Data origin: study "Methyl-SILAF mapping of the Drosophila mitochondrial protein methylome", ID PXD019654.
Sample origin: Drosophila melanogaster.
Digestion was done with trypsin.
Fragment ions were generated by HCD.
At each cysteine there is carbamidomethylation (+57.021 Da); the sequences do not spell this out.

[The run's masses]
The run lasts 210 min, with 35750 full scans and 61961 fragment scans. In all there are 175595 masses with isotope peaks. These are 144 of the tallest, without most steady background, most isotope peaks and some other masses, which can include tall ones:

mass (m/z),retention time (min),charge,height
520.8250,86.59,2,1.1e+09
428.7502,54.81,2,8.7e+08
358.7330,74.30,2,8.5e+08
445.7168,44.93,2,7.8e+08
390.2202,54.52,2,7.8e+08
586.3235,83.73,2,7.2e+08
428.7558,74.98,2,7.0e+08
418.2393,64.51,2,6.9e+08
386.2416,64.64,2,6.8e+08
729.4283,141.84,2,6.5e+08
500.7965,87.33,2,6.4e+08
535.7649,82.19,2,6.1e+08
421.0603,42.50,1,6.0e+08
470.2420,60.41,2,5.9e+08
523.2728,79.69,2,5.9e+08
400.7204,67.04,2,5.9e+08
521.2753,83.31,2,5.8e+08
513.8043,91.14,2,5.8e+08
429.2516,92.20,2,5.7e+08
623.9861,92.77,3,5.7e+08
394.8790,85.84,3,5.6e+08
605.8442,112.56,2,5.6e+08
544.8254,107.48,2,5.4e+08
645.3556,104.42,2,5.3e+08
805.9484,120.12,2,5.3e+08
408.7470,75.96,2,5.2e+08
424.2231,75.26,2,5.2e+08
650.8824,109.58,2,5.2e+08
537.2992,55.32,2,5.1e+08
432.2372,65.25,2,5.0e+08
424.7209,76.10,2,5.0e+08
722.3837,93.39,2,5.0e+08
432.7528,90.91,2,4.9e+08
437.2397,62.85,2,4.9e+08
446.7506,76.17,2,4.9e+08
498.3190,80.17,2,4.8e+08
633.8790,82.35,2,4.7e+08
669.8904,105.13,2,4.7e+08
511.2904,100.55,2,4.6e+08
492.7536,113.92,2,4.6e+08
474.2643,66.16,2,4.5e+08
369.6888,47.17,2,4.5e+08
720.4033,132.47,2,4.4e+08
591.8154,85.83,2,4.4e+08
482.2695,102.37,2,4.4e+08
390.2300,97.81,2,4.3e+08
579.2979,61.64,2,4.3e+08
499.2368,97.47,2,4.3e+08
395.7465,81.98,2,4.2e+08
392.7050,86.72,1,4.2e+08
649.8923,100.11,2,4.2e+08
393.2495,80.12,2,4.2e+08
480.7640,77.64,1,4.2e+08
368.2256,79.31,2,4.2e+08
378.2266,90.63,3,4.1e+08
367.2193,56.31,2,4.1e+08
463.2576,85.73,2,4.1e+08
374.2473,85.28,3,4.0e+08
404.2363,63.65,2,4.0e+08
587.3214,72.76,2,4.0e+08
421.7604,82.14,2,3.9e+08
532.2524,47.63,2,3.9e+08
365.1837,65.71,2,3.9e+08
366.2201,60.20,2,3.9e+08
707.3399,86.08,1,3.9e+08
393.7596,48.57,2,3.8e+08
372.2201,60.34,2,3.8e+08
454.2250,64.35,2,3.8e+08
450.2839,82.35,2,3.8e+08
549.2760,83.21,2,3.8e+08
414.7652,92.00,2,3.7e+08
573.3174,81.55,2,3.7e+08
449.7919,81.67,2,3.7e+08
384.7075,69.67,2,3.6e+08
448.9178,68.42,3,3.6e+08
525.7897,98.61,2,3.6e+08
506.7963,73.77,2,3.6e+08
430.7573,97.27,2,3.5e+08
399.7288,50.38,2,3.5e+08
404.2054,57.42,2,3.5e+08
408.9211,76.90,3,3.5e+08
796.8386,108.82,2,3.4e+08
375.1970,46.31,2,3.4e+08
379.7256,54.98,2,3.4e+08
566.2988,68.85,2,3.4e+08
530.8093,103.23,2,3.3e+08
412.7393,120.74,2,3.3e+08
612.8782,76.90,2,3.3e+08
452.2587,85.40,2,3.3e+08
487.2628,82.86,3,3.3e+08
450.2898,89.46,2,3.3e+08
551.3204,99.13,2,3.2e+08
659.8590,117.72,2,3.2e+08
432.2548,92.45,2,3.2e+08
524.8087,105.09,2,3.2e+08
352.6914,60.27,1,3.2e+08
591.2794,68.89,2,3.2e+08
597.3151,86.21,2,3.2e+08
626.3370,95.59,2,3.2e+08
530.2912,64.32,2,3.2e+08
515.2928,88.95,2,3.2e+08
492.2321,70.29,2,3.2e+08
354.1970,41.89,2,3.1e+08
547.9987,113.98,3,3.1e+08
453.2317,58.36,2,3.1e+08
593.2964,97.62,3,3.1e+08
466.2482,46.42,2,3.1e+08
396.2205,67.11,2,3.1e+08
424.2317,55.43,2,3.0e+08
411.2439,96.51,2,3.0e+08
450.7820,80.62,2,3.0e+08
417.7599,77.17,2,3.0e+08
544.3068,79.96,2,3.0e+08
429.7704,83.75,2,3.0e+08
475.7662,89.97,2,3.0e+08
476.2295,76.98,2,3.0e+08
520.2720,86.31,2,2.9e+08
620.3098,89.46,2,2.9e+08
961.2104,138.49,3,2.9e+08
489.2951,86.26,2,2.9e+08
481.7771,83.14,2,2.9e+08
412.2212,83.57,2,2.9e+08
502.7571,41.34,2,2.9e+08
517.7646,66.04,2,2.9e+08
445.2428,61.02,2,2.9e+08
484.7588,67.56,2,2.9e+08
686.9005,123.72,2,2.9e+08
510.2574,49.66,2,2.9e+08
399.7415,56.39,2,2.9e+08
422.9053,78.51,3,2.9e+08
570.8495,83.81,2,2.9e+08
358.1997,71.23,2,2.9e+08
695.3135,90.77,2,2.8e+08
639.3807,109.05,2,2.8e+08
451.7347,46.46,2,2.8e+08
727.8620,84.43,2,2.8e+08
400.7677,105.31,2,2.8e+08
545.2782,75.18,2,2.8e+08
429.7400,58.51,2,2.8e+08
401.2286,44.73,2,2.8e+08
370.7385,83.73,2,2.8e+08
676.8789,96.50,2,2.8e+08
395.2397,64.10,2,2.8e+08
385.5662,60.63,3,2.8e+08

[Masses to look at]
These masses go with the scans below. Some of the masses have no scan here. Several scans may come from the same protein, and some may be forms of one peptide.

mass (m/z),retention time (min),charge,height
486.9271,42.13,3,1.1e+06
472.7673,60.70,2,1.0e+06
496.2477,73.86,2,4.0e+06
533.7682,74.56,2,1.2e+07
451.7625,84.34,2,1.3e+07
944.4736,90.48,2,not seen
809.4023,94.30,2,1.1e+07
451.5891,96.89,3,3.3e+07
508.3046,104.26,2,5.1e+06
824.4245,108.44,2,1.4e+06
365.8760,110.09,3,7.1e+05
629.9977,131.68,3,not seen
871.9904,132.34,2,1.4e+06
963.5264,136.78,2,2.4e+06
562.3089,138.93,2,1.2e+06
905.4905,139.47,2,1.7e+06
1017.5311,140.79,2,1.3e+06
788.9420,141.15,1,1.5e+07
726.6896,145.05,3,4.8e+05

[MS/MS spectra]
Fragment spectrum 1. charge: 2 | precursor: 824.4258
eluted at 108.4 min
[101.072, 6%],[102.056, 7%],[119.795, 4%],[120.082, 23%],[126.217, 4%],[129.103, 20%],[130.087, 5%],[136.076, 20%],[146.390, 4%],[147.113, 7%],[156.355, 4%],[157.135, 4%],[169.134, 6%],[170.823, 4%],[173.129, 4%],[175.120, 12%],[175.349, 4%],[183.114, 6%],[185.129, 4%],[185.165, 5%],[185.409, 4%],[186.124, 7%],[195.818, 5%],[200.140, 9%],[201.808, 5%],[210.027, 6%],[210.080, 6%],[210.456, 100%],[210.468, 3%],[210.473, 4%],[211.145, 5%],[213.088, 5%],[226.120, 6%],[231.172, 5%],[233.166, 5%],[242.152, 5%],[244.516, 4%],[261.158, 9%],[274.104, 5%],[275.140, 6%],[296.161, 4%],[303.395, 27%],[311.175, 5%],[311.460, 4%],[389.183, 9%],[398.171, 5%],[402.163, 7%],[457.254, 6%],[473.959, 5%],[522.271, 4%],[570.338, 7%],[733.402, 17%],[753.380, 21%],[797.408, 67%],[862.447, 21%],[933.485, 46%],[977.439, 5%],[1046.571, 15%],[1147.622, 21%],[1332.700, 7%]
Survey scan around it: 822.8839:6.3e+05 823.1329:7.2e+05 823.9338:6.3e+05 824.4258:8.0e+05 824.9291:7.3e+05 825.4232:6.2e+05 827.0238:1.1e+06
Putative peptide: VSEGQTIAEYIGAGPR
Probability correct: 99%
From: LP12095p (Pebp1, Q9VD01)
Peak identities: 101.072 is imm(Q) | 102.056 is imm(E) | 136.076 is imm(Y) | 175.120 is y1+ | 226.120 is int AGP | 242.152 is int IGA | 274.104 is int SEG | 402.163 is int SEGQ | 457.254 is y5+ | 570.338 is y6+ | 733.402 is y7+ | 862.447 is y8+ | 933.485 is y9+ | 1046.571 is y10+ | 1147.622 is y11+ | 1332.700 is y13+

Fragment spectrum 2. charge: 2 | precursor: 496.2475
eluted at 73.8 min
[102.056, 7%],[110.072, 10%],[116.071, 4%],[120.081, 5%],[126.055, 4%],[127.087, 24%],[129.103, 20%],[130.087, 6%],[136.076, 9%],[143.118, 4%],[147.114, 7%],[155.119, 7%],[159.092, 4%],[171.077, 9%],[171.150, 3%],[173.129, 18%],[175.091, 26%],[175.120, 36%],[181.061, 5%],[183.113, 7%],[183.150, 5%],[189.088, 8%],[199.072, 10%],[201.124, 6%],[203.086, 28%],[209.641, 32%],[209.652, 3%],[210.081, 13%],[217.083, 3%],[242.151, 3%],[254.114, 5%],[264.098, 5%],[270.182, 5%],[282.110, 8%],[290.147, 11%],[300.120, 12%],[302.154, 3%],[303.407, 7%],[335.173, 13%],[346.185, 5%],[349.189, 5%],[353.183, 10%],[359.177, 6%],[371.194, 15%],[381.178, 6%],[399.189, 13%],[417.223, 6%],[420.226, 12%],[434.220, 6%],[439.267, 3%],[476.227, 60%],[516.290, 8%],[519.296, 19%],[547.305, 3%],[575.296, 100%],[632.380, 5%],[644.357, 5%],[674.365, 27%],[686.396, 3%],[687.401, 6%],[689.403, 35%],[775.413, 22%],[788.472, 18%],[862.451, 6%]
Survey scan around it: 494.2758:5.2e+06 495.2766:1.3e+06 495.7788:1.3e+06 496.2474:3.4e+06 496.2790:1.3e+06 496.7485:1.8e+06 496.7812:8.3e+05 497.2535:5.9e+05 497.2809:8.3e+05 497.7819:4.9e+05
Putative peptide: ESTVVWDR
Probability correct: 99%
From: glycerol kinase (Gk1, Q9W0U0)
Peak identities: 102.056 is a1+ | 159.092 is imm(W) | 173.129 is int TV-CO | 175.120 is y1+ | 183.113 is int TV-H2O | 189.088 is a2+ | 199.072 is b2-H2O+ | 201.124 is int TV | 217.083 is b2+ | 290.147 is y2+ | 300.120 is b3-H2O+ | 399.189 is b4-H2O+ | 476.227 is y3+ | 575.296 is y4+ | 674.365 is y5+ | 775.413 is y6+ | 862.451 is y7+

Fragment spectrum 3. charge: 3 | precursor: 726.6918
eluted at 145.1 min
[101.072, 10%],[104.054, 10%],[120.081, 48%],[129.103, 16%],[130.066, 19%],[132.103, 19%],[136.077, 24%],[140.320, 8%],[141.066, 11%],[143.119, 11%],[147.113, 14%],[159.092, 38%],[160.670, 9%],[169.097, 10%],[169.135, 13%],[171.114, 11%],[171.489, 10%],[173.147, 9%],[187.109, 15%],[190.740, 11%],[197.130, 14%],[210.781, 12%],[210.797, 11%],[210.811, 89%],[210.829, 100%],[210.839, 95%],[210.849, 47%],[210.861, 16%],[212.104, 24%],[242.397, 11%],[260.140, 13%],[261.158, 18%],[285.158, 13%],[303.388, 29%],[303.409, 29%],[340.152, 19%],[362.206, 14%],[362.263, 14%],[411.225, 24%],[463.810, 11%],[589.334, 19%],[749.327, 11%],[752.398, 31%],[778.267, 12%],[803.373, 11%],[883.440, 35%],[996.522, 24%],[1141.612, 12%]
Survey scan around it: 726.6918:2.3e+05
Putative peptide: GTAMFGTIDTWLMYNLTGGK isolated at M+1
Probability correct: 90%
From: glycerol kinase (Gk1, Q9W0U0)
Peak identities: 104.054 is imm(M) | 120.081 is imm(F) | 129.103 is y1-H2O+ | 136.077 is imm(Y) | 141.066 is b2-H2O+ | 147.113 is y1+ | 159.092 is imm(W) | 187.109 is y2-NH3+ | 212.104 is b3-H2O+ | 261.158 is y3+ | 362.206 is y4+ | 589.334 is y6+ | 752.398 is y7+ | 883.440 is y8+ | 996.522 is y9+

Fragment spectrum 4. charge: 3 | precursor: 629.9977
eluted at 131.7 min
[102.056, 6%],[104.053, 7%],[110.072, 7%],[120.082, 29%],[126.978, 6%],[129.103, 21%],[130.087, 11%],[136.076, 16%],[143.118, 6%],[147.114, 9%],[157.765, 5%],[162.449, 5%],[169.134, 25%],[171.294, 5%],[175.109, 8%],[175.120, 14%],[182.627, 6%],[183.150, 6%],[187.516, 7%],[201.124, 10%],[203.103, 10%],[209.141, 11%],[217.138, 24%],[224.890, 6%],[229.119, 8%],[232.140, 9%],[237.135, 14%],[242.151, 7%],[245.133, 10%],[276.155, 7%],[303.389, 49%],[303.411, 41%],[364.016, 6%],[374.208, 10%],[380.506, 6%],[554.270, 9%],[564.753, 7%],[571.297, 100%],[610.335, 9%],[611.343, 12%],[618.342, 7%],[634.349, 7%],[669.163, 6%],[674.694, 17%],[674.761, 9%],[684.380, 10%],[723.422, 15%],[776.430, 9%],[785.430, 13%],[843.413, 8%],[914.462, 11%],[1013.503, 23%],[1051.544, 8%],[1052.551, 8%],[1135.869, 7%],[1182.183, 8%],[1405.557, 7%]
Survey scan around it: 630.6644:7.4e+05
Putative peptide: TTSTVEELLETIPNNAR
Probability correct: 90%
From: glycerol kinase (Gk1, Q9W0U0)
Peak identities: 102.056 is imm(E) | 175.109 is a2+ | 175.120 is y1+ | 203.103 is b2+ | 554.270 is y5-NH3+ | 571.297 is y5+ | 684.380 is y6+ | 785.430 is y7+ | 843.413 is b8-H2O+

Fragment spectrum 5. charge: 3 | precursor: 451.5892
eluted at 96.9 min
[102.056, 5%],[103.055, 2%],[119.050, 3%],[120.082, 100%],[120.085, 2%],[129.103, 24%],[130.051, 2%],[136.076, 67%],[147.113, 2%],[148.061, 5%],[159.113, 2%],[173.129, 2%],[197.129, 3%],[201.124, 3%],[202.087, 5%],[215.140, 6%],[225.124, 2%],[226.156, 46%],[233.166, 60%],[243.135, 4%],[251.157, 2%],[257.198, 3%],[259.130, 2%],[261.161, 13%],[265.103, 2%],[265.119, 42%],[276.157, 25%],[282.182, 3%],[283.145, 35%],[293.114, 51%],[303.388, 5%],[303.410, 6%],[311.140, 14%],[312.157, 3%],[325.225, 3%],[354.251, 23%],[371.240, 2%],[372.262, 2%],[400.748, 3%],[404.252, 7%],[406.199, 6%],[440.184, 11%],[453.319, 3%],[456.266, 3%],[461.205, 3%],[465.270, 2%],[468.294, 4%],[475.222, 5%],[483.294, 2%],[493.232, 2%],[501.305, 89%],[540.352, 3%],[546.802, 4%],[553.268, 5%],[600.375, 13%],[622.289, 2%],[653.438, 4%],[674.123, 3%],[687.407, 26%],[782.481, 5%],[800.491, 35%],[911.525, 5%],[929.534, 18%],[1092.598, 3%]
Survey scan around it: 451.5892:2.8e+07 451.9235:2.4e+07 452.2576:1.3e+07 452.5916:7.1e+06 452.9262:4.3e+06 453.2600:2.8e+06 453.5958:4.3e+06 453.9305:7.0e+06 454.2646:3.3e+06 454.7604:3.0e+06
Putative peptide: LFYELSVPKKE
Probability correct: 99%
From: Cytochrome c oxidase subunit 7A, mitochondrial (COX7A, Q9VHS2)
Peak identities: 102.056 is imm(E) | 120.082 is imm(F) | 130.051 is y1-H2O+ | 136.076 is imm(Y) | 148.061 is y1+ | 173.129 is int LS-CO | 197.129 is int VP | 201.124 is int LS | 215.140 is int EL-CO | 225.124 is int EL-H2O | 226.156 is int PK | 233.166 is a2+ | 243.135 is int EL | 251.157 is y4++ | 257.198 is int KK | 259.130 is y2-NH3+ | 261.161 is b2+ | 265.119 is int YE-CO | 276.157 is y2+ | 283.145 is int FY-CO | 293.114 is int YE | 311.140 is int FY | 325.225 is int VPK | 354.251 is int PKK | 400.748 is y7++ | 404.252 is y3+ | 406.199 is int YEL | 440.184 is int FYE | 453.319 is int VPKK | 456.266 is y8-H2O++ | 465.270 is y8++ | 483.294 is y4-H2O+ | 493.232 is int YELS | 501.305 is y4+ | 546.802 is y9++ | 553.268 is b4+ | 600.375 is y5+ | 687.407 is y6+ | 782.481 is y7-H2O+ | 800.491 is y7+ | 911.525 is y8-H2O+ | 929.534 is y8+ | 1092.598 is y9+

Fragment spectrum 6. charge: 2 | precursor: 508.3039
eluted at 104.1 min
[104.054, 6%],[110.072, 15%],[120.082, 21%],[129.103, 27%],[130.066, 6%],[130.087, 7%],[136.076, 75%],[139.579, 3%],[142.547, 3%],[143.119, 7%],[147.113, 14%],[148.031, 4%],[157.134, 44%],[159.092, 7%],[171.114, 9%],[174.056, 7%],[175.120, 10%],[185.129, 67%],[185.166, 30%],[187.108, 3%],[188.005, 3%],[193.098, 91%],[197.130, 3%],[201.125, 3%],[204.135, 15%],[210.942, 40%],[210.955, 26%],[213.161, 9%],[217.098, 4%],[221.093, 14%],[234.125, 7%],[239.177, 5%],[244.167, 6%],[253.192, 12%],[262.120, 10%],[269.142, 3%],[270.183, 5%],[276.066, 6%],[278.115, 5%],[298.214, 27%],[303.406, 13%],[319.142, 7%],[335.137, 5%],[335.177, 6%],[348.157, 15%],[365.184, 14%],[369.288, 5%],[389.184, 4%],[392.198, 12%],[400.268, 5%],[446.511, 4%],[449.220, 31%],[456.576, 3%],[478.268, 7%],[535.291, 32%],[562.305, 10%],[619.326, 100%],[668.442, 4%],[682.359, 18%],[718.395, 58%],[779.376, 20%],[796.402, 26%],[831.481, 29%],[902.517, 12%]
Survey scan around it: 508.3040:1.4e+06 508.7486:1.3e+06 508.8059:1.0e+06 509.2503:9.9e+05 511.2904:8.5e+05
Putative peptide: LALVGIGGMGK
Probability correct: 99%
From: Cytochrome c oxidase subunit 7A, mitochondrial (COX7A, Q9VHS2)
Peak identities: 104.054 is imm(M) | 129.103 is y1-H2O+ | 130.087 is y1-NH3+ | 143.119 is int GI-CO | 147.113 is y1+ | 157.134 is a2+ | 171.114 is int GI | 185.129 is b2+ | 185.166 is int LV-CO | 187.108 is y2-NH3+ | 204.135 is y2+ | 213.161 is int LV | 270.183 is int LVG | 298.214 is b3+ | 335.177 is y3+ | 392.198 is y4+ | 449.220 is y5+ | 562.305 is y6+ | 619.326 is y7+ | 718.395 is y8+ | 831.481 is y9+ | 902.517 is y10+

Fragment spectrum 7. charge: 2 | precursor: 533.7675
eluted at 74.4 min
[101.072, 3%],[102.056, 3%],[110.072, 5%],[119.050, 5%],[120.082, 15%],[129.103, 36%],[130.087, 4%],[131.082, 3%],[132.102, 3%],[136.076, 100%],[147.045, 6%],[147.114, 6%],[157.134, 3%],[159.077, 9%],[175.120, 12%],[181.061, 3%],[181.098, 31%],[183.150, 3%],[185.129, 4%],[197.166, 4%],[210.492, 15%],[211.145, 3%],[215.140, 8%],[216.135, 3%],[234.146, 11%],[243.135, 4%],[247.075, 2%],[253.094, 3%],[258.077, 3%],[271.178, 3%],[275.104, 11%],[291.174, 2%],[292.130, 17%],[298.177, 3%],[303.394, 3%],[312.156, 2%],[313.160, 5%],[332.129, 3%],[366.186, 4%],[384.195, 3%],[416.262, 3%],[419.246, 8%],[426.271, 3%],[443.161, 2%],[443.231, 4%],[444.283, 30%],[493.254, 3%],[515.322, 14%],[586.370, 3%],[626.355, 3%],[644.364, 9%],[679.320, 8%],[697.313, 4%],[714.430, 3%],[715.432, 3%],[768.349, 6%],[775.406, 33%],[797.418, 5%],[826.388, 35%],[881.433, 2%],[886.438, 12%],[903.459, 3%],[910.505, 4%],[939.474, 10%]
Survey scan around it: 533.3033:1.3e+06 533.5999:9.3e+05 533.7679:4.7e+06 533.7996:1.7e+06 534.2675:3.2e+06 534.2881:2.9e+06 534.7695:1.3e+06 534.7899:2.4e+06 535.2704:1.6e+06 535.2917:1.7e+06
Putative peptide: YQMEAPLSK
Probability correct: 99%
From: glycerol kinase (Gk1, Q9W0U0)
Peak identities: 101.072 is imm(Q) | 102.056 is imm(E) | 129.103 is y1-H2O+ | 130.087 is y1-NH3+ | 136.076 is imm(Y) | 147.114 is y1+ | 183.150 is int PL-CO | 211.145 is int PL | 216.135 is y2-H2O+ | 234.146 is y2+ | 275.104 is b2-NH3+ | 292.130 is b2+ | 298.177 is int PLS | 332.129 is int MEA | 426.271 is y4-H2O+ | 443.231 is y8-H2O++ | 444.283 is y4+ | 515.322 is y5+ | 626.355 is y6-H2O+ | 644.364 is y6+ | 775.406 is y7+ | 886.438 is y8-NH3+ | 903.459 is y8+

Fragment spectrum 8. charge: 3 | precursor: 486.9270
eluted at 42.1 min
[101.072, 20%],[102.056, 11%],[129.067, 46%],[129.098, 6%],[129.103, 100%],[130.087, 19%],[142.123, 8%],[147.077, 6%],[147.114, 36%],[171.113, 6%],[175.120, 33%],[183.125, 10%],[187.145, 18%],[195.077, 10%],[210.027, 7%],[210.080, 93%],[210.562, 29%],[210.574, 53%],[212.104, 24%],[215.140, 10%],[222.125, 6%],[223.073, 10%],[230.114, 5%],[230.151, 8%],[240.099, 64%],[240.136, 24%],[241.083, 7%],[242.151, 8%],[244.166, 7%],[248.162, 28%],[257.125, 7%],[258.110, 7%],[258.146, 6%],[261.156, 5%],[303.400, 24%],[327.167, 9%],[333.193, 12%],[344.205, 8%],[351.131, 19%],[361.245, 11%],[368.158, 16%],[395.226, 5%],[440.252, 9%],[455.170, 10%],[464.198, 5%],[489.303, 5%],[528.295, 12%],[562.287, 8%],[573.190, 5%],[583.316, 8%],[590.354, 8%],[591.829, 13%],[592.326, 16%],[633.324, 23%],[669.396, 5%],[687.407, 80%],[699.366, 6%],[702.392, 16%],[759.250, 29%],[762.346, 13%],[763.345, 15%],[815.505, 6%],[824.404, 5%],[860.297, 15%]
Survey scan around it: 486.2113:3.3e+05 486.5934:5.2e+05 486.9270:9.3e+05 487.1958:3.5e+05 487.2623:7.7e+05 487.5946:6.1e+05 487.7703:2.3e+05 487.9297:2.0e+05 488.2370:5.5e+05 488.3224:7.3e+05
Putative peptide: EQQQEKPTQITK isolated at M+1
Probability correct: 99%
From: FI10917p (CG5084-RA, B9EQW8)
Peak identities: 101.072 is imm(Q) | 102.056 is a1+ | 129.103 is y1-H2O+ | 130.087 is y1-NH3+ | 147.114 is y1+ | 230.114 is a2+ | 230.151 is y2-H2O+ | 240.099 is b2-H2O+ | 241.083 is b2-NH3+ | 248.162 is y2+ | 258.110 is b2+ | 327.167 is int PTQ | 344.205 is y6++ | 361.245 is y3+ | 368.158 is b3-H2O+ | 440.252 is int PTQI | 489.303 is y4+ | 528.295 is y9-NH3++ | 590.354 is y5+ | 591.829 is y10-H2O++ | 592.326 is y10-NH3++ | 669.396 is y6-H2O+ | 687.407 is y6+ | 815.505 is y7+

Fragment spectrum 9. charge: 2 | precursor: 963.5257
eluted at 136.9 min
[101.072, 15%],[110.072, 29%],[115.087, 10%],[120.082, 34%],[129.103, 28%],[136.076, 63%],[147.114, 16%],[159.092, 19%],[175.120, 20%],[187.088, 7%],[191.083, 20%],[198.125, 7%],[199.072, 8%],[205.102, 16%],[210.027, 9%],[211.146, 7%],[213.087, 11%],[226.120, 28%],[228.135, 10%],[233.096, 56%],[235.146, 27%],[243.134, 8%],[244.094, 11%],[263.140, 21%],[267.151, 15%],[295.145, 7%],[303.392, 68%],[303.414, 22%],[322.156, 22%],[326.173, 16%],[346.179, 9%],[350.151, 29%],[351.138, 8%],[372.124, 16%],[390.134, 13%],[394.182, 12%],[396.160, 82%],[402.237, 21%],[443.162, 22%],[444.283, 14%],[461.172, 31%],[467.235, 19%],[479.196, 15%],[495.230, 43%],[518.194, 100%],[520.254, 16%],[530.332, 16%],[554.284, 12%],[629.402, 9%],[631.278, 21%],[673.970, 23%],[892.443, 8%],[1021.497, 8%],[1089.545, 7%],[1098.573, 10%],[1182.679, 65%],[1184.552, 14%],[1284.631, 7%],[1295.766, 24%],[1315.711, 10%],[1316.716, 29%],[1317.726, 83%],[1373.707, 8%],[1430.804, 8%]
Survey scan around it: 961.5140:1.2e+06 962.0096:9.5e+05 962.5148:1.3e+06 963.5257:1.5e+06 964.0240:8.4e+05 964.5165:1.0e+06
Putative peptide: [Acetyl]-MDTAGIIPDIIDVKPASK
Probability correct: 99%
From: LP12095p (Pebp1, Q9VD01)
Peak identities: 129.103 is y1-H2O+ | 147.114 is y1+ | 326.173 is int IPD | 372.124 is b3-H2O+ | 390.134 is b3+ | 402.237 is y4+ | 443.162 is b4-H2O+ | 461.172 is b4+ | 518.194 is b5+ | 530.332 is y5+ | 554.284 is int PDIID | 629.402 is y6+ | 631.278 is b6+ | 1182.679 is y11+ | 1295.766 is y12+

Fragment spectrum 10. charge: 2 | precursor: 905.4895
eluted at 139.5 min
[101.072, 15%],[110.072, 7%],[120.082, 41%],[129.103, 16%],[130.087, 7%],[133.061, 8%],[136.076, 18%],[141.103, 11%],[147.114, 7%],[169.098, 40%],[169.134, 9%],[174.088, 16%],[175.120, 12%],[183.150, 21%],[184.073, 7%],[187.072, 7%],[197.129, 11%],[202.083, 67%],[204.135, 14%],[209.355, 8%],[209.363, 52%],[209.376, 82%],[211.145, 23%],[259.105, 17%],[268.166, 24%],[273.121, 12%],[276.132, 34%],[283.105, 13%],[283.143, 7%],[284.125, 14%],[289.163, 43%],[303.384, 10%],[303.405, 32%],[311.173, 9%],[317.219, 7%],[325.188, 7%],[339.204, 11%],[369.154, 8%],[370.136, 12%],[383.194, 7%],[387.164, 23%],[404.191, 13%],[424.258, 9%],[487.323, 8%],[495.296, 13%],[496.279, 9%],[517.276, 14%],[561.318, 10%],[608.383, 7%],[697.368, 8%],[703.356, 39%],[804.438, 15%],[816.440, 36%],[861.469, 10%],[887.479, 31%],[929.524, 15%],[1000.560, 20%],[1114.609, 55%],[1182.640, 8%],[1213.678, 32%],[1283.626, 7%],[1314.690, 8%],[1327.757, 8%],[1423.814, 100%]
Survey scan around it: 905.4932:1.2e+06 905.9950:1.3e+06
Putative peptide: NSGQPLVNAIIWLDNR
Probability correct: 99%
From: glycerol kinase (Gk1, Q9W0U0)
Peak identities: 101.072 is imm(Q) | 174.088 is a2+ | 175.120 is y1+ | 183.150 is int PL-CO | 184.073 is b2-H2O+ | 202.083 is b2+ | 211.145 is int PL | 259.105 is b3+ | 273.121 is int SGQ | 283.143 is int GQP | 289.163 is y2+ | 339.204 is int QPL | 369.154 is b4-H2O+ | 370.136 is b4-NH3+ | 387.164 is b4+ | 404.191 is y3+ | 424.258 is int PLVN | 495.296 is int PLVNA | 517.276 is y4+ | 608.383 is int PLVNAI | 703.356 is y5+ | 816.440 is y6+ | 929.524 is y7+ | 1000.560 is y8+ | 1114.609 is y9+ | 1213.678 is y10+ | 1423.814 is y12+

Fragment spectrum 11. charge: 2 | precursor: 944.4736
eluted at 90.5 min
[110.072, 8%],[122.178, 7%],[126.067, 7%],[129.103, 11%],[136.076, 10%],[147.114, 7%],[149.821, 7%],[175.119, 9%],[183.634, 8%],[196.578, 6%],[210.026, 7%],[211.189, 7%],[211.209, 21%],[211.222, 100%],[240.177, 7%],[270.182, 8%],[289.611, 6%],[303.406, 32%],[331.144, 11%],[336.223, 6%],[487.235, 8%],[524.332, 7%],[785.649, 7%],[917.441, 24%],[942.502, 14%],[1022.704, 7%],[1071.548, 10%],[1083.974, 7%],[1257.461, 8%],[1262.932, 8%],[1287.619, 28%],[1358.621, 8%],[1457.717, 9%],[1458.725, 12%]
Putative peptide: GVICGLSEETTSEHIVR isolated at M+1
Probability correct: 99%
From: glycerol kinase (Gk1, Q9W0U0)
Peak identities: 110.072 is imm(H) | 129.103 is a2+ | 175.119 is y1+ | 270.182 is b3+ | 331.144 is int ICG | 487.235 is b5+ | 524.332 is y4+ | 942.502 is y8+ | 1071.548 is y9+ | 1287.619 is y11+ | 1457.717 is y13+ | 1458.725 is y13+ iso1

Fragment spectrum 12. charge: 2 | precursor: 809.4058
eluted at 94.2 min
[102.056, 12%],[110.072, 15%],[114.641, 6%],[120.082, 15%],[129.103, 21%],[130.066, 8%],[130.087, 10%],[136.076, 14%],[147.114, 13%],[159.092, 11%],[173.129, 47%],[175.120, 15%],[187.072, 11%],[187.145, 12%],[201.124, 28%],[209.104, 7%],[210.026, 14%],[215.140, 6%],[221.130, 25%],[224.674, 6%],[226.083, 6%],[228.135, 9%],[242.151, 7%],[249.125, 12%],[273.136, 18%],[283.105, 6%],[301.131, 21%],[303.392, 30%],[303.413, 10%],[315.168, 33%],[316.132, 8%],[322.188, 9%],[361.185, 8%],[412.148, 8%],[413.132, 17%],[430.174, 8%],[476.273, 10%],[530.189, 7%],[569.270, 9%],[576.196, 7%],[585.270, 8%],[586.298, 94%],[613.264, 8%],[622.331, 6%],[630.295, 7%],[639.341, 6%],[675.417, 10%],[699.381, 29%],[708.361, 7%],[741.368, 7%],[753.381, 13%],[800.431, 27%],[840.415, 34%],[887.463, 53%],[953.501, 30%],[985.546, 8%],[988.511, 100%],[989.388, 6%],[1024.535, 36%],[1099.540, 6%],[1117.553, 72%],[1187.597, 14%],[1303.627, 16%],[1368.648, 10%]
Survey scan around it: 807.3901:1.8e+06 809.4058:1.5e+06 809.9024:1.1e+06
Putative peptide: SLNWETSTLPQGER
Probability correct: 90%
From: glycerol kinase (Gk1, Q9W0U0)
Peak identities: 102.056 is imm(E) | 159.092 is imm(W) | 173.129 is a2+ | 175.120 is y1+ | 187.072 is int GE | 187.145 is int TL-CO | 201.124 is b2+ | 215.140 is int TL | 228.135 is int LN | 273.136 is int NW-CO | 301.131 is int NW | 315.168 is b3+ | 316.132 is int WE | 361.185 is y3+ | 430.174 is int NWE | 569.270 is y5-NH3+ | 586.298 is y5+ | 613.264 is b5-NH3+ | 630.295 is b5+ | 699.381 is y6+ | 800.431 is y7+ | 887.463 is y8+ | 988.511 is y9+ | 1099.540 is y10-H2O+ | 1117.553 is y10+ | 1303.627 is y11+

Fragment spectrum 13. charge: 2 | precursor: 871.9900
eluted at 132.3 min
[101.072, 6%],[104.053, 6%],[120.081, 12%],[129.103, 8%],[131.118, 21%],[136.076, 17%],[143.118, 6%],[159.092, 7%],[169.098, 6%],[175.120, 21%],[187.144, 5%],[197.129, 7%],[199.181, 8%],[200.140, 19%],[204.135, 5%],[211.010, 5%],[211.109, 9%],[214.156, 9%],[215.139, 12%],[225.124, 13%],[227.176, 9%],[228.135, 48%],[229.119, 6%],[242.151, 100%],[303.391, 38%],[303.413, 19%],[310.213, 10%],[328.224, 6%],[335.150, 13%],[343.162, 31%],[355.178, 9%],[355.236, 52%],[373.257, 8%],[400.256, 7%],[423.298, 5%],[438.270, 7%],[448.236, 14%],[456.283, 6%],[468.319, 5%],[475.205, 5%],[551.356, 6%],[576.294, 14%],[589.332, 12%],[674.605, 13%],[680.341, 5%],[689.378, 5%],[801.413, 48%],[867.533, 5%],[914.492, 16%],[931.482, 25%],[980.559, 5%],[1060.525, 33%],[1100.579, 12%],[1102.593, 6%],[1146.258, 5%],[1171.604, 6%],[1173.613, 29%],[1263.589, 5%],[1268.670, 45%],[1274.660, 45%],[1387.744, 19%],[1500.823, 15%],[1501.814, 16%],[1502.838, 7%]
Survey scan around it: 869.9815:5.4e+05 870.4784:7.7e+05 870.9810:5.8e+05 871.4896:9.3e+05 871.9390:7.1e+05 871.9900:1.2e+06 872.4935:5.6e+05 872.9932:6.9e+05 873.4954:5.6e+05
Putative peptide: LQLLTLEQNLQLCR isolated at M+1
Probability correct: 99%
From: FI10917p (CG5084-RA, B9EQW8)
Peak identities: 101.072 is imm(Q) | 175.120 is y1+ | 187.144 is int LT-CO | 197.129 is int LT-H2O | 199.181 is int LL-CO | 200.140 is int NL-CO | 214.156 is a2+ | 215.139 is int LT | 225.124 is b2-NH3+ | 227.176 is int LL | 228.135 is int NL | 242.151 is b2+ | 310.213 is int LLT-H2O | 328.224 is int LLT | 335.150 is y2+ | 355.236 is b3+ | 448.236 is y3+ | 456.283 is int QLLT | 468.319 is b4+ | 551.356 is b5-H2O+ | 576.294 is y4+ | 689.378 is y5+ | 931.482 is y7+ | 1060.525 is y8+ | 1173.613 is y9+ | 1274.660 is y10+ | 1387.744 is y11+ | 1500.823 is y12+ | 1501.814 is y12+ iso1

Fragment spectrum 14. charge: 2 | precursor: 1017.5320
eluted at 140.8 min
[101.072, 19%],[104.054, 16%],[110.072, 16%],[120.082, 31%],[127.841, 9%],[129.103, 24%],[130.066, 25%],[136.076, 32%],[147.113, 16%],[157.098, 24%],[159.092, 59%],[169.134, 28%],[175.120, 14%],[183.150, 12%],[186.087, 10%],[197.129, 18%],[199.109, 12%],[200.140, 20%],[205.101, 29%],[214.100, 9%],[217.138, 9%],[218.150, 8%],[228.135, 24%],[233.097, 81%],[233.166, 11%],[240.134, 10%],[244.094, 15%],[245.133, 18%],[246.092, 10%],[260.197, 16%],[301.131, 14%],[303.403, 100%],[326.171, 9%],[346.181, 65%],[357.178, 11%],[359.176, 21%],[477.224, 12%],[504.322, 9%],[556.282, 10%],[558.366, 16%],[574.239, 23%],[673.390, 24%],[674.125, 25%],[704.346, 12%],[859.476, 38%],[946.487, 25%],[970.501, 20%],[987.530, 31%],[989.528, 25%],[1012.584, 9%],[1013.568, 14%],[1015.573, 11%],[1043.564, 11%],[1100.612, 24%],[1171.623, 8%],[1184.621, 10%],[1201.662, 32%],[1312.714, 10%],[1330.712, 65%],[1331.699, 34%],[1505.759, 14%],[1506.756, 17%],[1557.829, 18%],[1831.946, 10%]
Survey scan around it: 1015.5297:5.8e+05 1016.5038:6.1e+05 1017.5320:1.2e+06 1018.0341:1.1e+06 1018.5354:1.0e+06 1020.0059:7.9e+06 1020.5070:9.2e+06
Putative peptide: TMLMNIETLQWDANLLK
Probability correct: 99%
From: glycerol kinase (Gk1, Q9W0U0)
Peak identities: 101.072 is imm(Q) | 104.054 is imm(M) | 129.103 is y1-H2O+ | 147.113 is y1+ | 159.092 is imm(W) | 186.087 is int AN | 200.140 is int NI-CO | 205.101 is a2+ | 217.138 is int ML-CO | 228.135 is int NI | 233.097 is b2+ | 245.133 is int ML | 246.092 is int MN | 260.197 is y2+ | 346.181 is b3+ | 357.178 is int NIE | 359.176 is int LMN | 477.224 is b4+ | 558.366 is y5+ | 574.239 is b5-NH3+ | 673.390 is y6+ | 704.346 is b6+ | 859.476 is y7+ | 970.501 is y8-NH3+ | 987.530 is y8+ | 1100.612 is y9+ | 1184.621 is y10-NH3+ | 1201.662 is y10+ | 1312.714 is y11-H2O+ | 1330.712 is y11+ | 1557.829 is y13+

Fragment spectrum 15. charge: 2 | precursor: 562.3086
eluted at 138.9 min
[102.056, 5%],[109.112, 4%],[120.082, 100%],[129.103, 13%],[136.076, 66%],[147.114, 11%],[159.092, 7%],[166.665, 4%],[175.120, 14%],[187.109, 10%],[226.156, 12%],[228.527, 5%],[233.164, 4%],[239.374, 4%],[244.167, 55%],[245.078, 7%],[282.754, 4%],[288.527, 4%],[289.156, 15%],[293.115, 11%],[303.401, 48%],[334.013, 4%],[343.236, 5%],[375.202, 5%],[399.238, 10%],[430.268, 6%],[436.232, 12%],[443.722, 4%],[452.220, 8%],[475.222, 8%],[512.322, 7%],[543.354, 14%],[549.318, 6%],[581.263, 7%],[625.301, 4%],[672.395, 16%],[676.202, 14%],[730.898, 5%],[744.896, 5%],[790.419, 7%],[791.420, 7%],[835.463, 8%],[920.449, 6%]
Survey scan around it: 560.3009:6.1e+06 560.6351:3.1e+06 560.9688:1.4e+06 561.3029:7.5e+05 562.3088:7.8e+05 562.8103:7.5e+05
Putative peptide: [Formyl]-LFYELSVPK
Probability correct: 90%
From: Cytochrome c oxidase subunit 7A, mitochondrial (COX7A, Q9VHS2)
Peak identities: 102.056 is imm(E) | 120.082 is imm(F) | 129.103 is y1-H2O+ | 136.076 is imm(Y) | 147.114 is y1+ | 187.109 is int SV | 226.156 is y2-H2O+ | 244.167 is y2+ | 289.156 is b2+ | 293.115 is int YE | 343.236 is y3+ | 430.268 is y4+ | 452.220 is b3+ | 543.354 is y5+ | 581.263 is b4+ | 672.395 is y6+ | 835.463 is y7+

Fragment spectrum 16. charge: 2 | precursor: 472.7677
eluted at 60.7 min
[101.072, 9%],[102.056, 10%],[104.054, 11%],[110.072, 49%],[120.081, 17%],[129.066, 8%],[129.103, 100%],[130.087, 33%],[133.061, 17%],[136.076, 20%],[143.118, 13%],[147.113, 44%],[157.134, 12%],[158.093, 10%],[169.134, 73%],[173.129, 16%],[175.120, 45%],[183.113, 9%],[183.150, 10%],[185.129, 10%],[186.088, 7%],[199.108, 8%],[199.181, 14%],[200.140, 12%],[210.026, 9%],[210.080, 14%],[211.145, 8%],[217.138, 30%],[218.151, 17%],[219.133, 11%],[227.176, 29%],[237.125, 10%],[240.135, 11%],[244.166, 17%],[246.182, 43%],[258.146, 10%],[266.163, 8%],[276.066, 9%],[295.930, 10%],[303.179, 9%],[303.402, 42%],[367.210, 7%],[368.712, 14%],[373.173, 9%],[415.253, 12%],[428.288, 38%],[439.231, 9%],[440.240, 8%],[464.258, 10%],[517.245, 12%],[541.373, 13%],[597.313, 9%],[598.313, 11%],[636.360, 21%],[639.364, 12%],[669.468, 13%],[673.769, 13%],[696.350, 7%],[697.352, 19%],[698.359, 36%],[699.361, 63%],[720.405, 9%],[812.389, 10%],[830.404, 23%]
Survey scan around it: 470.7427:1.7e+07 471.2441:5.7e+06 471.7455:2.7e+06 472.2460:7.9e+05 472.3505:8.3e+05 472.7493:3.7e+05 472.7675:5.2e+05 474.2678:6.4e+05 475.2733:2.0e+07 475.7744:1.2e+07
Putative peptide: DCKIPLAK
Probability correct: 99%
From: glycerol kinase (Gk1, Q9W0U0)
Peak identities: 129.103 is y1-H2O+ | 130.087 is y1-NH3+ | 147.113 is y1+ | 200.140 is y2-H2O+ | 218.151 is y2+ | 276.066 is b2+ | 415.253 is y7++ | 428.288 is y4+ | 464.258 is precursor-NH3++ | 517.245 is b4+ | 541.373 is y5+ | 669.468 is y6+

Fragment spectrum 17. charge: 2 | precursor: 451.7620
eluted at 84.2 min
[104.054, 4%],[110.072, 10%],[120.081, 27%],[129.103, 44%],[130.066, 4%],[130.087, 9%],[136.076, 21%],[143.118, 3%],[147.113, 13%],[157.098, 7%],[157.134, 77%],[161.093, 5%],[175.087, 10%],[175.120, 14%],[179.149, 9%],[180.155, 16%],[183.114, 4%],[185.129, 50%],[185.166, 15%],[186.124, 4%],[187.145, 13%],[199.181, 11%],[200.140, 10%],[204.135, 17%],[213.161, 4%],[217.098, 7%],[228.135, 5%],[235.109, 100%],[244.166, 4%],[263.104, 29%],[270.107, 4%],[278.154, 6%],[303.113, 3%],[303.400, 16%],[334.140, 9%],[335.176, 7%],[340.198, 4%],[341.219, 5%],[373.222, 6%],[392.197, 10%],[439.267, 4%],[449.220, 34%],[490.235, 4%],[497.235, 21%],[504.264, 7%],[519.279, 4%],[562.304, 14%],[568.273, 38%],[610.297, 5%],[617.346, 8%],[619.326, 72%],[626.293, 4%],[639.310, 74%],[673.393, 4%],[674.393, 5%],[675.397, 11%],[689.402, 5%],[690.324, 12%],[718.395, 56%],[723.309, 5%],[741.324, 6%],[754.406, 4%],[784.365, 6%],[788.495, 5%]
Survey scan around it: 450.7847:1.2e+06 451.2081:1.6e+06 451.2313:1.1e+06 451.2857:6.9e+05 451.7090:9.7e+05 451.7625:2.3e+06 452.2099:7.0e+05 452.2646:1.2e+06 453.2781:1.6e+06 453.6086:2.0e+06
Relative to scan 6, this peptide measures about 113.08 Da lighter. The peaks in common include scan 6's y1+, y2+, y3+, y4+, y5+, y6+, y7+ and y8+. Moved by the same mass: scan 6's b3+ to 185.129 (b2+ here).
Putative peptide: ALVGIGGMGK
Probability correct: 99%
From: Cytochrome c oxidase subunit 7A, mitochondrial (COX7A, Q9VHS2)
Peak identities: 104.054 is imm(M) | 129.103 is y1-H2O+ | 130.087 is y1-NH3+ | 147.113 is y1+ | 157.134 is a2+ | 185.129 is b2+ | 186.124 is y2-H2O+ | 204.135 is y2+ | 228.135 is int GIG | 303.113 is int GGMG | 335.176 is y3+ | 341.219 is b4+ | 392.197 is y4+ | 449.220 is y5+ | 562.304 is y6+ | 619.326 is y7+ | 718.395 is y8+

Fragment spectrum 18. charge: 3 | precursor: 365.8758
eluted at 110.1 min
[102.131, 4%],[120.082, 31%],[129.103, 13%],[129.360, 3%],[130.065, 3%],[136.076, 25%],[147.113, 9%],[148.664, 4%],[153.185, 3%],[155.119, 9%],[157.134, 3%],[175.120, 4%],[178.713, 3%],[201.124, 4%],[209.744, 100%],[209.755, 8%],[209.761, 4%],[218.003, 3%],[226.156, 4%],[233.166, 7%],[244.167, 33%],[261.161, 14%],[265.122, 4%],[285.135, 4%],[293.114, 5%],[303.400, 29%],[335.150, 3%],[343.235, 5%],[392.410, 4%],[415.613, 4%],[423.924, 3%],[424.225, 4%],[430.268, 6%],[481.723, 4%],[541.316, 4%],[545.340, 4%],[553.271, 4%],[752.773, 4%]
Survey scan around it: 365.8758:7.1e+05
Relative to scan 15, the neutral mass is about 28.00 Da lighter. The peaks in common include scan 15's y1+, y2+, y3+ and y4+. Shifted by that mass: scan 15's b2+ to 261.161, b3+ to 424.225, b4+ to 553.271.
Putative peptide: LFYELSVPK
Probability correct: 99%
From: Cytochrome c oxidase subunit 7A, mitochondrial (COX7A, Q9VHS2)
Peak identities: 120.082 is imm(F) | 129.103 is y1-H2O+ | 136.076 is imm(Y) | 147.113 is y1+ | 226.156 is y2-H2O+ | 233.166 is a2+ | 244.167 is y2+ | 261.161 is b2+ | 343.235 is y3+ | 424.225 is b3+ | 430.268 is y4+ | 553.271 is b4+

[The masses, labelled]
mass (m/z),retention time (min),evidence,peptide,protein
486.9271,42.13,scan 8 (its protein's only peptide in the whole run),EQQQEKPTQITK isolated at M+1,FI10917p (B9EQW8) (rests on one peptide)
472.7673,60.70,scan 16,DCKIPLAK,Gk1
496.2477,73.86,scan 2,ESTVVWDR,Gk1
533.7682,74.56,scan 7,YQMEAPLSK,Gk1
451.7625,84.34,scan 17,ALVGIGGMGK,COX7A
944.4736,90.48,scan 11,GVICGLSEETTSEHIVR isolated at M+1,Gk1
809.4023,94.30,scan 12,SLNWETSTLPQGER,Gk1
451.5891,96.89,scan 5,LFYELSVPKKE,COX7A
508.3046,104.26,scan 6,LALVGIGGMGK,COX7A
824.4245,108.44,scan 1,VSEGQTIAEYIGAGPR,Pebp1
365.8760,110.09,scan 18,LFYELSVPK,COX7A
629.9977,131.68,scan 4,TTSTVEELLETIPNNAR,Gk1
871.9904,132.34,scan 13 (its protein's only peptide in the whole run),LQLLTLEQNLQLCR isolated at M+1,FI10917p (B9EQW8) (rests on one peptide)
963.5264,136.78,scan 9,[Acetyl]-MDTAGIIPDIIDVKPASK,Pebp1
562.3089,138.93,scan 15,[Formyl]-LFYELSVPK,COX7A
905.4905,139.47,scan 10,NSGQPLVNAIIWLDNR,Gk1
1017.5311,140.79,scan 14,TMLMNIETLQWDANLLK,Gk1
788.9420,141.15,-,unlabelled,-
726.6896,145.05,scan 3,GTAMFGTIDTWLMYNLTGGK isolated at M+1,Gk1

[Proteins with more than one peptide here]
- Scans 1 and 9: 2 peptides of LP12095p (Pebp1, Q9VD01). These scans cover residues 1-18 and 89-104 of its 176 residues.
- Scans 2, 3, 4, 7, 10, 11, 12, 14 and 16: 9 peptides of glycerol kinase (Gk1, Q9W0U0). These scans cover residues 102-142, 181-200, 215-231, 388-404, 424-431, 481-489 and 519-532 of its 538 residues.
- Scans 5, 6, 15, 17 and 18: 4 peptides of Cytochrome c oxidase subunit 7A, mitochondrial (COX7A, Q9VHS2). These scans cover residues 68-89 of its 89 residues.
- Scans 8 and 13: 2 peptides of FI10917p (CG5084-RA, B9EQW8). These scans cover residues 100-113 and 206-217 of its 235 residues.